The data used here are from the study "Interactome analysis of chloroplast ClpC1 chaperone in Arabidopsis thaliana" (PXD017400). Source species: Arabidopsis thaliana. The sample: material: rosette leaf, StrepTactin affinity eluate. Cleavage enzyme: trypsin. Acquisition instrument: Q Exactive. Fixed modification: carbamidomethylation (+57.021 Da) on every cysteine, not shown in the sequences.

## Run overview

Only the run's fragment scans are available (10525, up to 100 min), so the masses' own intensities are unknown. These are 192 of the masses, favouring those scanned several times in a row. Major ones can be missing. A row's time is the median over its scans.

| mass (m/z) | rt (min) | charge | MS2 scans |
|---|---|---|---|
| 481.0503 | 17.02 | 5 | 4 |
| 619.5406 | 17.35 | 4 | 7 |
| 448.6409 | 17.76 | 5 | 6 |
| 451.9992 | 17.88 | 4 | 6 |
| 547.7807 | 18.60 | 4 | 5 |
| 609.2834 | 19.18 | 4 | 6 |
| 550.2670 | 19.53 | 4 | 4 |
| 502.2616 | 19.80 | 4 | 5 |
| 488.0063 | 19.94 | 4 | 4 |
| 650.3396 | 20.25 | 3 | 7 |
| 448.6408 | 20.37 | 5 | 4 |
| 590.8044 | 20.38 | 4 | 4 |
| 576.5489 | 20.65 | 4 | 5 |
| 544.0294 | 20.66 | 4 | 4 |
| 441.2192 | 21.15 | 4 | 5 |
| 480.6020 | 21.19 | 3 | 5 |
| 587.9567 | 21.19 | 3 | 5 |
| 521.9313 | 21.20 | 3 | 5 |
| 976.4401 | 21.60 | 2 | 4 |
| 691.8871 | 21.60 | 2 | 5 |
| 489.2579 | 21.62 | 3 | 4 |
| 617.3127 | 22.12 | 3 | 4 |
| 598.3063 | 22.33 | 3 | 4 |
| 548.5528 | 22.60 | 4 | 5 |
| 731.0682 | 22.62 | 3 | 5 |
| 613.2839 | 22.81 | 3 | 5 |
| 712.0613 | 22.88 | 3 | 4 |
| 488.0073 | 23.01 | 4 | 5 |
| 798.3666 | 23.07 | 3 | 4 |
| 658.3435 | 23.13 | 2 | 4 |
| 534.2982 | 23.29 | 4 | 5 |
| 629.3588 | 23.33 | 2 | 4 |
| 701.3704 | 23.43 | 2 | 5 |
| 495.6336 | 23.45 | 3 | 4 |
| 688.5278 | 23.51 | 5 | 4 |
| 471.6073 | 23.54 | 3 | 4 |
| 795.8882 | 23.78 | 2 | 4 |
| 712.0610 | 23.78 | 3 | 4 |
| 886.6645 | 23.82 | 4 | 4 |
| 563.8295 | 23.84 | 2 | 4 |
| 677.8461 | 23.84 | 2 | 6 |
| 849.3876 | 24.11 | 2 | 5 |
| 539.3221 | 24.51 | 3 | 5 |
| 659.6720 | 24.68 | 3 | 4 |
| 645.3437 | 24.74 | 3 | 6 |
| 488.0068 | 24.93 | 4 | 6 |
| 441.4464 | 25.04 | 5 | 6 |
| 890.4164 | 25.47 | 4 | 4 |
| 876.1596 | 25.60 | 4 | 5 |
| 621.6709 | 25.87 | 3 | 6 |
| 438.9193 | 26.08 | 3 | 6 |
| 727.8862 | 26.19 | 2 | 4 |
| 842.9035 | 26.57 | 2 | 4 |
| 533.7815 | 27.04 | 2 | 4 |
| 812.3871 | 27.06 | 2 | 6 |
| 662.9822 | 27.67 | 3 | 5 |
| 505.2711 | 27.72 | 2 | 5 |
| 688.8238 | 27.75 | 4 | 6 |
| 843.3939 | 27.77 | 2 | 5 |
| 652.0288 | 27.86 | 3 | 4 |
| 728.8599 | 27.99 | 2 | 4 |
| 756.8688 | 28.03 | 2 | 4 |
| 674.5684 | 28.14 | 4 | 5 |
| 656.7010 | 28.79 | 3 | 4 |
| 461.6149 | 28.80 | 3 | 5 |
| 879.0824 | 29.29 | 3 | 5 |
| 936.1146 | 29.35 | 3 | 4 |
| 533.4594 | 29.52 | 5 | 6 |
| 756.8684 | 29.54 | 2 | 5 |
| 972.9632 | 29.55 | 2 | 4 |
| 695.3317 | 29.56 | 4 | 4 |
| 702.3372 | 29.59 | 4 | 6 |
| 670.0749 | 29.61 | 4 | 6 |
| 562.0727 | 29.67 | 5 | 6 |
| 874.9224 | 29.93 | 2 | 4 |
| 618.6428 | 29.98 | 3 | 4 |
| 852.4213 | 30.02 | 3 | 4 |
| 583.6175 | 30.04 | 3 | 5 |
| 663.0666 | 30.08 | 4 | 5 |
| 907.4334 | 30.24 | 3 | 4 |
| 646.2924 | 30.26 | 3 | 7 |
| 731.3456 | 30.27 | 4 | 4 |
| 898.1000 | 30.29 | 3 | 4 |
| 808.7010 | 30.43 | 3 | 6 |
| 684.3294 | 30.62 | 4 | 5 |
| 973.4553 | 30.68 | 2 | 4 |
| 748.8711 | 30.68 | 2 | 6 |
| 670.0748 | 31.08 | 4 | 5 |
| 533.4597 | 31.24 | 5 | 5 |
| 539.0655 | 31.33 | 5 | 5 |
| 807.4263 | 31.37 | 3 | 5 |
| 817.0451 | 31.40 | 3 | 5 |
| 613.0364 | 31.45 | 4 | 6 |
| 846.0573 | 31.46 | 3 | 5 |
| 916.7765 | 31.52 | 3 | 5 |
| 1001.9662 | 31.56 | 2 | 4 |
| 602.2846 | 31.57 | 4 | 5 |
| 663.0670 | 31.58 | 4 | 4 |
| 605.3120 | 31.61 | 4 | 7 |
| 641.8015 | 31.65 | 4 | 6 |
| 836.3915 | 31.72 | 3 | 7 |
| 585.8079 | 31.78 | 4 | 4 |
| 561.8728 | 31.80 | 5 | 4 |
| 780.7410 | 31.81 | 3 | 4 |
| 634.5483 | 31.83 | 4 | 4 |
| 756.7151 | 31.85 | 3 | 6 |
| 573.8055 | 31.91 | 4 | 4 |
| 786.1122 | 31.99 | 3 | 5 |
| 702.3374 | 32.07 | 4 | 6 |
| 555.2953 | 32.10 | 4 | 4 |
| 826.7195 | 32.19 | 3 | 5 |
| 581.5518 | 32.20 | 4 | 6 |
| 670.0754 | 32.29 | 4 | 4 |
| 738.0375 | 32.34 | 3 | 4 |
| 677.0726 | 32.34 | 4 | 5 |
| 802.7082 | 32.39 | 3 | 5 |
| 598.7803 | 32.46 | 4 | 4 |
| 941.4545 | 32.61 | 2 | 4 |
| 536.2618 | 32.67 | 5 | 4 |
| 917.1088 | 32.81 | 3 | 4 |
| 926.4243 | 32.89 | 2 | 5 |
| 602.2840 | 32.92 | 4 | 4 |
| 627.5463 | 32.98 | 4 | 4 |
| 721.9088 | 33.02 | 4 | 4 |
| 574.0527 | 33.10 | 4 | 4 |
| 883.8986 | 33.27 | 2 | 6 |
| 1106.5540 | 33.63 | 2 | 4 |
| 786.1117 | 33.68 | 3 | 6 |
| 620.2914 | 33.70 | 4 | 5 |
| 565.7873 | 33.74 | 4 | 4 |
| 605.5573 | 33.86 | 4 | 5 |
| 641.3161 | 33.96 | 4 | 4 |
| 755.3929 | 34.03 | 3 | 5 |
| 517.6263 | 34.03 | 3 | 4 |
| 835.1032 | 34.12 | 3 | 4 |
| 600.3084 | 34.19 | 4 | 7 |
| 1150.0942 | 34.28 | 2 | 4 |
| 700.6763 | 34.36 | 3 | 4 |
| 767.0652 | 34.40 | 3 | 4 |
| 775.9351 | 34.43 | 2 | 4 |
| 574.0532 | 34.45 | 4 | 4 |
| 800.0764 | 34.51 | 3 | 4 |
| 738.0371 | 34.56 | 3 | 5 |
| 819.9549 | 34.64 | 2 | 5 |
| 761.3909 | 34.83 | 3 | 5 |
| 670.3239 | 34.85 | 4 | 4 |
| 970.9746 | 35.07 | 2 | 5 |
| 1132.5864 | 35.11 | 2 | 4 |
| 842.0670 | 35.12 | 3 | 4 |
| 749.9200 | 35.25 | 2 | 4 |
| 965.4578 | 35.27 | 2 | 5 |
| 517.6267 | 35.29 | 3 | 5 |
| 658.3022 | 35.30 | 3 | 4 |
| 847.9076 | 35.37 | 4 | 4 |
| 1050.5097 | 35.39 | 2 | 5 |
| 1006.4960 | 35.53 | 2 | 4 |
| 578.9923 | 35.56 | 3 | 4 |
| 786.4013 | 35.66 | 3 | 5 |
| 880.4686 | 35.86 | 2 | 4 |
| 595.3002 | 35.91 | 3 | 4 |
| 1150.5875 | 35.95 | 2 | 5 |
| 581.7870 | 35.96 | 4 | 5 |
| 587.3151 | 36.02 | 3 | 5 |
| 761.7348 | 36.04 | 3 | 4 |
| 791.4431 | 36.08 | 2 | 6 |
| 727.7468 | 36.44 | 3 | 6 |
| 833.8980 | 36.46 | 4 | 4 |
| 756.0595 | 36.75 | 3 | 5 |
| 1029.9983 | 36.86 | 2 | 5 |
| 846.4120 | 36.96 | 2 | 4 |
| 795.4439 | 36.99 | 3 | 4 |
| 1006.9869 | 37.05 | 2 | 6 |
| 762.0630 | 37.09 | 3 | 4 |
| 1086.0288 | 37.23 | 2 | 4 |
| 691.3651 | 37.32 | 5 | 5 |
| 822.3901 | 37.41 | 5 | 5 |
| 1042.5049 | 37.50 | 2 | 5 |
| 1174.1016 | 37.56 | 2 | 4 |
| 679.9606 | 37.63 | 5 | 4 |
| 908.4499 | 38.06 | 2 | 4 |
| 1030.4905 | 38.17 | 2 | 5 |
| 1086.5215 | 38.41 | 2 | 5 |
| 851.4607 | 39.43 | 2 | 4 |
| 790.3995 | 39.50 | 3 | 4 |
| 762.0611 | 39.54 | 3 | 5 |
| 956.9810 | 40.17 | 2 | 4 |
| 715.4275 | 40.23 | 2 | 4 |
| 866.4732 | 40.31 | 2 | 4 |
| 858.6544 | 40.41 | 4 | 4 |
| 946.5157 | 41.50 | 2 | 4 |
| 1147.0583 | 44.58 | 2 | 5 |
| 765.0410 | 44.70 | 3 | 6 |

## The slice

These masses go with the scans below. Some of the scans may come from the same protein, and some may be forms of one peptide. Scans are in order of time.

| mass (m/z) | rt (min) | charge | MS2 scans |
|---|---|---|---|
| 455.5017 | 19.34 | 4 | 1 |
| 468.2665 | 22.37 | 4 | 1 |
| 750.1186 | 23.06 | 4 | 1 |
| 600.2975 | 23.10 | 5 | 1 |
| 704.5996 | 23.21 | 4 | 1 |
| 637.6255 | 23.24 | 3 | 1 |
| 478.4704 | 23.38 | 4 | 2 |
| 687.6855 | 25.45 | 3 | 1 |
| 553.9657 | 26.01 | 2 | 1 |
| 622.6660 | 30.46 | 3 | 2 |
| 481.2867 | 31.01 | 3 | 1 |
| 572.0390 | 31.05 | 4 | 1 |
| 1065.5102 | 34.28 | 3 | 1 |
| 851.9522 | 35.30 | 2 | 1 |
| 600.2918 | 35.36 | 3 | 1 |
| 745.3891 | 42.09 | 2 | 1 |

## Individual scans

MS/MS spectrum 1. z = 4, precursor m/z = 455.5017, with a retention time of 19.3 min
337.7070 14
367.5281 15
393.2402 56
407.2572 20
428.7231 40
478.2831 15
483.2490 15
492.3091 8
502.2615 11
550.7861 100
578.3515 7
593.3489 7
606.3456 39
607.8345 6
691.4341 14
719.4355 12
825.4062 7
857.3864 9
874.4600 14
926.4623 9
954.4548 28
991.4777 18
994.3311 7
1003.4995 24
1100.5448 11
Putative IDs:
1. LRHAQLPEEARELEK [0.90]
What each peak is:
* 874.4600 = y7
* 1003.4995 = y8 +E
* 502.2615 = y8(2+)
* 1100.5448 = y9 +P
* 550.7861 = y9(2+)
* 367.5281 = y9(3+)
* 407.2572 = b3 +LRH
* 478.2831 = b4 +A
* 606.3456 = b5 +Q
* 719.4355 = b6 +L
* 428.7231 = y7-18(2+)
* 578.3515 = a5
* 691.4341 = a6

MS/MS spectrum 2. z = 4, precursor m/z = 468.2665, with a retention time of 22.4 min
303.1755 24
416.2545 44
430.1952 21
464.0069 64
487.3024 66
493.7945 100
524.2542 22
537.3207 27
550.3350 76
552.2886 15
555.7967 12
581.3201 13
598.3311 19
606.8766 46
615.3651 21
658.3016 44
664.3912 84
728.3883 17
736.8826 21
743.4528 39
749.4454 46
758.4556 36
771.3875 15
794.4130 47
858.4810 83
Putative IDs:
1. KDEGIDLLKDKQALQR [0.99]
What each peak is:
* 303.1755 = y2 +QR
* 416.2545 = y3 +L
* 487.3024 = y4 +A
* 615.3651 = y5 +Q
* 743.4528 = y6 +K
* 858.4810 = y7 +D
* 493.7945 = y8(2+) +K
* 550.3350 = y9(2+) +L
* 606.8766 = y10(2+) +L
* 664.3912 = y11(2+) +D
* 749.4454 = y13(2+) +GI
* 581.3201 = y15(3+) +DE
* 430.1952 = b4
* 658.3016 = b6 +ID
* 771.3875 = b7 +L
* 598.3311 = y5-17
* 555.7967 = b10-17(2+)
* 464.0069 = p-17(4+)

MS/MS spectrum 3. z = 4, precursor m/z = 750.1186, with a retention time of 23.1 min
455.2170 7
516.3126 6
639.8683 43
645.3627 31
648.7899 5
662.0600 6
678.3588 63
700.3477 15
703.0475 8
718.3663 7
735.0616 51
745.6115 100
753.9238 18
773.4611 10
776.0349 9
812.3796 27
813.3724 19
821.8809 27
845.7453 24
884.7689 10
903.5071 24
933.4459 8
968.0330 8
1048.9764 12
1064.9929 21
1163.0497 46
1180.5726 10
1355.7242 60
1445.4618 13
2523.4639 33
Putative IDs:
1. EAFDAKDDAEKADHVPVEEQKEVIER [0.60]
2. other [0.40]
What each peak is:
* 516.3126 = y4
* 645.3627 = y5 +E
* 773.4611 = y6 +K
* 1355.7242 = y11
* 678.3588 = y11(2+)
* 845.7453 = y22(3+)
* 821.8809 = b15(2+)
* 1048.9764 = b19(2+)
* 813.3724 = b15-17(2+)
* 745.6115 = p-18(4+)
* 455.2170 = int. PVEE

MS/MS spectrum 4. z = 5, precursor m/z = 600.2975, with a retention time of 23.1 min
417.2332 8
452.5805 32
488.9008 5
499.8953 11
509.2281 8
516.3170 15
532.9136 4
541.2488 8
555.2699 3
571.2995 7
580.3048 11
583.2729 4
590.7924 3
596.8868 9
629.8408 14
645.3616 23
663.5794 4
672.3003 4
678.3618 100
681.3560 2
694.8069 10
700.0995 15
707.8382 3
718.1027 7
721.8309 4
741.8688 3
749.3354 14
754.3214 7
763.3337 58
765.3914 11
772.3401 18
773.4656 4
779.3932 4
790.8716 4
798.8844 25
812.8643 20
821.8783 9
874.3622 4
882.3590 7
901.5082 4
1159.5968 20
Putative IDs:
1. EAFDAKDDAEKADHVPVEEQKEVIER [0.90]
What each peak is:
* 516.3170 = y4
* 645.3616 = y5 +E
* 773.4656 = y6 +K
* 901.5082 = y7 +Q
* 1159.5968 = y9 +EE
* 580.3048 = y9(2+)
* 629.8408 = y10(2+) +V
* 678.3618 = y11(2+) +P
* 452.5805 = y11(3+)
* 779.3932 = y20(3+)
* 772.3401 = b14(2+)
* 821.8783 = b15(2+) +V
* 571.2995 = y9-18(2+)
* 874.3622 = b8-18
* 694.8069 = b13-18(2+)
* 763.3337 = b14-18(2+)
* 812.8643 = b15-18(2+)
* 596.8868 = p-17(5+)
* 583.2729 = int. PVEEQ

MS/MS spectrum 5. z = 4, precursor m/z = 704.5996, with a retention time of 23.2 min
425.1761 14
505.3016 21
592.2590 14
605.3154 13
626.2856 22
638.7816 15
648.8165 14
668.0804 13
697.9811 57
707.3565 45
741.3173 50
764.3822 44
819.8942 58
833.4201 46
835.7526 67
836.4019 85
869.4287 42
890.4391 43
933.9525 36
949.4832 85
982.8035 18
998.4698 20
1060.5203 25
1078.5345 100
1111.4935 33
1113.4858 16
Putative IDs:
1. FYNLNKEEKESAGQVELESDKETK [0.90]
What each peak is:
* 505.3016 = y4
* 707.3565 = y6 +SD
* 836.4019 = y7 +E
* 949.4832 = y8 +L
* 1078.5345 = y9 +E
* 835.7526 = y22(3+)
* 425.1761 = b3 +FYN
* 819.8942 = b14(2+)
* 869.4287 = b15(2+) +V
* 933.9525 = b16(2+) +E
* 890.4391 = b23(3+)
* 1060.5203 = y9-18

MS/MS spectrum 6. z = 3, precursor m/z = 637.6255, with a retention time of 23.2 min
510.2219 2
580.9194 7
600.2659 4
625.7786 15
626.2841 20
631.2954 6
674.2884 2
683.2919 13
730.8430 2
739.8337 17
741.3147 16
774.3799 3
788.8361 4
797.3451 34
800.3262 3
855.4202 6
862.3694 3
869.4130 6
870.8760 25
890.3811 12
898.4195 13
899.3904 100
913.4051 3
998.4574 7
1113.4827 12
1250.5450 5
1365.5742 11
Putative IDs:
1. IGFDLDHDEKDSSYNR [0.99]
What each peak is:
* 626.2841 = y5
* 741.3147 = y6 +D
* 869.4130 = y7 +K
* 998.4574 = y8 +E
* 1113.4827 = y9 +D
* 1250.5450 = y10 +H
* 625.7786 = y10(2+)
* 1365.5742 = y11 +D
* 683.2919 = y11(2+)
* 739.8337 = y12(2+) +L
* 797.3451 = y13(2+) +D
* 870.8760 = y14(2+) +F
* 580.9194 = y14(3+)
* 899.3904 = y15(2+) +G
* 913.4051 = b8
* 674.2884 = y11-18(2+)
* 788.8361 = y13-17(2+)
* 862.3694 = y14-17(2+)
* 890.3811 = y15-18(2+)

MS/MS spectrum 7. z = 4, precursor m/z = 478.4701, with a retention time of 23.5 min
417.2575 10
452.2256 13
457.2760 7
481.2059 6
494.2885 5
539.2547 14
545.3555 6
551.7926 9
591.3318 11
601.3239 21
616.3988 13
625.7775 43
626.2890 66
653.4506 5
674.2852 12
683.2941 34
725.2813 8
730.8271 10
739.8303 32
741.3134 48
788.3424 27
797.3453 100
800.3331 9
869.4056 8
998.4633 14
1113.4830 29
Same neutral mass as scan 6, in a different charge state and at about the same time. The peaks in common include scan 6's y6, y7, y8, y9, y10(2+), y11(2+), y12(2+) and y13(2+).
Putative IDs:
1. IGFDLDHDEKDSSYNR [0.99]
What each peak is:
* 452.2256 = y3 +YNR
* 539.2547 = y4 +S
* 626.2890 = y5 +S
* 741.3134 = y6 +D
* 869.4056 = y7 +K
* 998.4633 = y8 +E
* 1113.4830 = y9 +D
* 625.7775 = y10(2+) +H
* 683.2941 = y11(2+) +D
* 739.8303 = y12(2+) +L
* 797.3453 = y13(2+) +D
* 674.2852 = y11-18(2+)
* 730.8271 = y12-18(2+)
* 788.3424 = y13-18(2+)
* 481.2059 = int. DLDH

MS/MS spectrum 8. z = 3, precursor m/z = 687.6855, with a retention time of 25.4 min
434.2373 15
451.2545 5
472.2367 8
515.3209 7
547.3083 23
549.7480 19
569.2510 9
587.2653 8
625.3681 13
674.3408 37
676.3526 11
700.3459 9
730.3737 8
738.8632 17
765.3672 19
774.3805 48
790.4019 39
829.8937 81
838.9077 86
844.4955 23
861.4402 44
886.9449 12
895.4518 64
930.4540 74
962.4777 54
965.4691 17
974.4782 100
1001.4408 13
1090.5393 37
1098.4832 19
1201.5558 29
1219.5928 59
Putative IDs:
1. LSALEAEKEQTANELEASK [0.99]
What each peak is:
* 547.3083 = y5
* 676.3526 = y6 +E
* 790.4019 = y7 +N
* 861.4402 = y8 +A
* 962.4777 = y9 +T
* 1090.5393 = y10 +Q
* 1219.5928 = y11 +E
* 674.3408 = y12(2+) +K
* 738.8632 = y13(2+) +E
* 774.3805 = y14(2+) +A
* 838.9077 = y15(2+) +E
* 895.4518 = y16(2+) +L
* 974.4782 = y18(2+) +SA
* 1201.5558 = y11-18
* 765.3672 = y14-18(2+)
* 829.8937 = y15-18(2+)
* 886.9449 = y16-17(2+)
* 965.4691 = y18-18(2+)

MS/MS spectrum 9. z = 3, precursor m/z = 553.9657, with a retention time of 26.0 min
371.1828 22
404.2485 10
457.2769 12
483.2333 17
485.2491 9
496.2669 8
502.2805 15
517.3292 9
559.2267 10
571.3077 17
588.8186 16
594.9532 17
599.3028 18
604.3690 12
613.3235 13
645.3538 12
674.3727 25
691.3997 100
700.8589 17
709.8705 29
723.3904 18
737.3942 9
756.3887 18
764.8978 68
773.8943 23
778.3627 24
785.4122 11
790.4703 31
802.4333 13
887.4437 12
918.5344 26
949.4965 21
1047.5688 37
Putative IDs:
1. IQELEEQVSSLEKK [0.99]
What each peak is:
* 404.2485 = y3 +EKK
* 517.3292 = y4 +L
* 604.3690 = y5 +S
* 691.3997 = y6 +S
* 790.4703 = y7 +V
* 918.5344 = y8 +Q
* 1047.5688 = y9 +E
* 588.8186 = y10(2+) +E
* 645.3538 = y11(2+) +L
* 709.8705 = y12(2+) +E
* 773.8943 = y13(2+) +Q
* 613.3235 = b5
* 674.3727 = y6-17
* 700.8589 = y12-18(2+)
* 764.8978 = y13-18(2+)

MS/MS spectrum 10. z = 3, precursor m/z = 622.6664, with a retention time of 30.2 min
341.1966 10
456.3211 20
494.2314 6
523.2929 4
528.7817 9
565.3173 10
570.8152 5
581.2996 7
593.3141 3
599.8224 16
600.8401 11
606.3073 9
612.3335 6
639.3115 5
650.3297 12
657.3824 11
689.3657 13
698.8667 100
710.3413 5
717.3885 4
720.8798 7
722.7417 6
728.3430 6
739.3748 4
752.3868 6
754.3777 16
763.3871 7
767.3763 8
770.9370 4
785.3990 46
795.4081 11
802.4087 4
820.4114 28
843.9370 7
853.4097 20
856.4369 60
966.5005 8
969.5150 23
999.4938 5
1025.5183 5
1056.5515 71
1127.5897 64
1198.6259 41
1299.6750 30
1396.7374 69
Putative IDs:
1. IINEPTAASLAYGFDRK [0.99]
What each peak is:
* 565.3173 = y4
* 785.3990 = y6 +YG
* 856.4369 = y7 +A
* 969.5150 = y8 +L
* 1056.5515 = y9 +S
* 528.7817 = y9(2+)
* 1127.5897 = y10 +A
* 1198.6259 = y11 +A
* 599.8224 = y11(2+)
* 1299.6750 = y12 +T
* 1396.7374 = y13 +P
* 698.8667 = y13(2+)
* 763.3871 = y14(2+) +E
* 820.4114 = y15(2+) +N
* 754.3777 = y14-18(2+)

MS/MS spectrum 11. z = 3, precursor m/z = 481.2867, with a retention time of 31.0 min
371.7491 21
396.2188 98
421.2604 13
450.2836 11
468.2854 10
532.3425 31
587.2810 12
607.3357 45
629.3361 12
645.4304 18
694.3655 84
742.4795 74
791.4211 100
Putative IDs:
1. LWEGTLPLGSLKK [0.90]
What each peak is:
* 532.3425 = y5
* 645.4304 = y6 +L
* 742.4795 = y7 +P
* 371.7491 = y7(2+)
* 587.2810 = b5

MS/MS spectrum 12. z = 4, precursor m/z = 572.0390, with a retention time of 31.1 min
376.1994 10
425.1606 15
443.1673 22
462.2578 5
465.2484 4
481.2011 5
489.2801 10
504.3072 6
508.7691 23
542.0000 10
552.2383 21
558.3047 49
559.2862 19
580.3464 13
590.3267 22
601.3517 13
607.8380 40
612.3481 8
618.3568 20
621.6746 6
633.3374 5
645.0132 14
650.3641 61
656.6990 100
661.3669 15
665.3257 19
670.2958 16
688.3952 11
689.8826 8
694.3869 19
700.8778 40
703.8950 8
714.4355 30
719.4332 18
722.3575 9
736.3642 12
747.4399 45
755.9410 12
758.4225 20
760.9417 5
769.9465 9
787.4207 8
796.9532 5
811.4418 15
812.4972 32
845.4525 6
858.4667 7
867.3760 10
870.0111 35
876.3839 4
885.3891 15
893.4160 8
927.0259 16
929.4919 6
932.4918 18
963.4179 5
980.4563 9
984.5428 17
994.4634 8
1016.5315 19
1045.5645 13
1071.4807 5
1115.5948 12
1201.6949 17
Putative IDs: unidentified

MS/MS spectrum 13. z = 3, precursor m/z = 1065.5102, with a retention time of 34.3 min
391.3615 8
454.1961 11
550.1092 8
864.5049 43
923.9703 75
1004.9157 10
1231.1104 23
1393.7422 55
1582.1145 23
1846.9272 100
Putative IDs:
1. ALEEQYGGEEELPQNNPGFNNPPFKFTK [0.60]
2. other [0.40]
What each peak is:
* 864.5049 = y7
* 1393.7422 = y12
* 1846.9272 = y16
* 923.9703 = y16(2+)
* 1231.1104 = y22(2+)

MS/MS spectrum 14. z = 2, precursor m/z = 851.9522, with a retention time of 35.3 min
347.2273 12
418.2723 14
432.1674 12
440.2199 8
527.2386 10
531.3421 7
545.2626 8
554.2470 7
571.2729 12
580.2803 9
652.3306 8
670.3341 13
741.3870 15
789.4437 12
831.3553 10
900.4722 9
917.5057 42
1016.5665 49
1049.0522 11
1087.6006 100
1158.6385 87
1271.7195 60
Putative IDs:
1. SSAGELAAVQEELALSK [0.99]
What each peak is:
* 347.2273 = y3 +LSK
* 418.2723 = y4 +A
* 531.3421 = y5 +L
* 789.4437 = y7 +EE
* 917.5057 = y8 +Q
* 1016.5665 = y9 +V
* 1087.6006 = y10 +A
* 1158.6385 = y11 +A
* 1271.7195 = y12 +L
* 432.1674 = b5
* 545.2626 = b6 +L
* 900.4722 = y8-17
* 527.2386 = b6-18

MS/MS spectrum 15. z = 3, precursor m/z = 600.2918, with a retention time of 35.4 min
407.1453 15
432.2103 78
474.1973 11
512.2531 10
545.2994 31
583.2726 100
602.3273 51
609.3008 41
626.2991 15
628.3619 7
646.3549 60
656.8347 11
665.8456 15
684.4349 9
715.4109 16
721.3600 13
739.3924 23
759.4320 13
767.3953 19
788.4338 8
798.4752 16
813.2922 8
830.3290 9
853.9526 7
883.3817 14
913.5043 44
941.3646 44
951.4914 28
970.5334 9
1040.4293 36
Putative IDs:
1. NYELPDGQVITIGAER with an aluminium ion in place of three protons (+23.958 Da) (unlocalised) [0.40]
2. other [0.60]
What each peak is:
* 545.2994 = y5
* 646.3549 = y6 +T
* 759.4320 = y7 +I
* 813.2922 = b7
* 941.3646 = b8 +Q
* 1040.4293 = b9 +V

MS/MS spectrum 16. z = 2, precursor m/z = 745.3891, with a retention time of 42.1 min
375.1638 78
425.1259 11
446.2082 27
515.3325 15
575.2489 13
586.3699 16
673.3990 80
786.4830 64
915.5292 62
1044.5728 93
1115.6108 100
Putative IDs:
1. (+27.99)-QFAAEEISAQVLR [0.90]
What each peak is:
* 515.3325 = y4
* 586.3699 = y5 +A
* 673.3990 = y6 +S
* 786.4830 = y7 +I
* 915.5292 = y8 +E
* 1044.5728 = y9 +E
* 1115.6108 = y10 +A
* 375.1638 = b3 +(+27.99)-QFA
* 446.2082 = b4 +A
* 575.2489 = b5 +E

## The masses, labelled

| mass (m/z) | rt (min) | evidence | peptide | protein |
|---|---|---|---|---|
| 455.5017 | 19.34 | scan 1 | LRHAQLPEEARELEK | CLPC2 |
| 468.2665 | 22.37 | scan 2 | KDEGIDLLKDKQALQR | HSP70-6 (or a close relative) |
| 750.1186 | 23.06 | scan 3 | EAFDAKDDAEKADHVPVEEQKEVIER (uncertain) | WIT1/2 N-terminal helical bundle domain-containing protein (A0A178VW20), if the peptide is right |
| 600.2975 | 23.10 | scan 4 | EAFDAKDDAEKADHVPVEEQKEVIER | WIT1/2 N-terminal helical bundle domain-containing protein (A0A178VW20) |
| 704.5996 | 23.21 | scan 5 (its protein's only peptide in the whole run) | FYNLNKEEKESAGQVELESDKETK | TIC214 (rests on one peptide) |
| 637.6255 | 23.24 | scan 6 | IGFDLDHDEKDSSYNR | CLPC2 |
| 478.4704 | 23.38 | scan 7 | IGFDLDHDEKDSSYNR | CLPC2 |
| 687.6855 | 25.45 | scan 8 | LSALEAEKEQTANELEASK | WIT1/2 N-terminal helical bundle domain-containing protein (A0A178VW20) |
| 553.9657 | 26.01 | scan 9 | IQELEEQVSSLEKK | WIT1/2 N-terminal helical bundle domain-containing protein (A0A178VW20) |
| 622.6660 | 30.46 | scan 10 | IINEPTAASLAYGFDRK | HSP70-6 |
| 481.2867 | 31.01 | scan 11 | LWEGTLPLGSLKK | RPP5 (or a close relative) |
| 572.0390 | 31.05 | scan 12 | not assigned | - |
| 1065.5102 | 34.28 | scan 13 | ALEEQYGGEEELPQNNPGFNNPPFKFTK (uncertain) | UBP13, if the peptide is right |
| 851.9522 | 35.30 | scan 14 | SSAGELAAVQEELALSK | WIT1/2 N-terminal helical bundle domain-containing protein (A0A178VW20) |
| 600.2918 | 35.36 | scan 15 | NYELPDGQVITIGAER + an aluminium ion in place of three protons (+23.958 Da) (site open) (only a guess) | ACT7 (or a close relative), if the peptide is right |
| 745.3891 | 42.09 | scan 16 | (+27.99)-QFAAEEISAQVLR | HSP70-6 (or a close relative) |

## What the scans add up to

- Scans 1, 6 and 7: 2 peptides of Chaperone protein ClpC2, chloroplastic (CLPC2, Q9SXJ7). These scans cover residues 519-533 and 793-808 of its 952 residues.
- Scans 2, 10 and 16: 3 peptides of Heat shock 70 kDa protein 6, chloroplastic (HSP70-6, Q9STW6). These scans cover residues 185-197, 244-260 and 317-332 of its 718 residues. 2 of the peptides could also come from a close relative.
- Scans 4, 8, 9 and 14: 4 peptides of WIT1/2 N-terminal helical bundle domain-containing protein (AXX17_At2g28560, A0A178VW20). These scans cover residues 54-79, 282-298, 643-656 and 1032-1050 of its 1333 residues. Scan 3 may belong here too.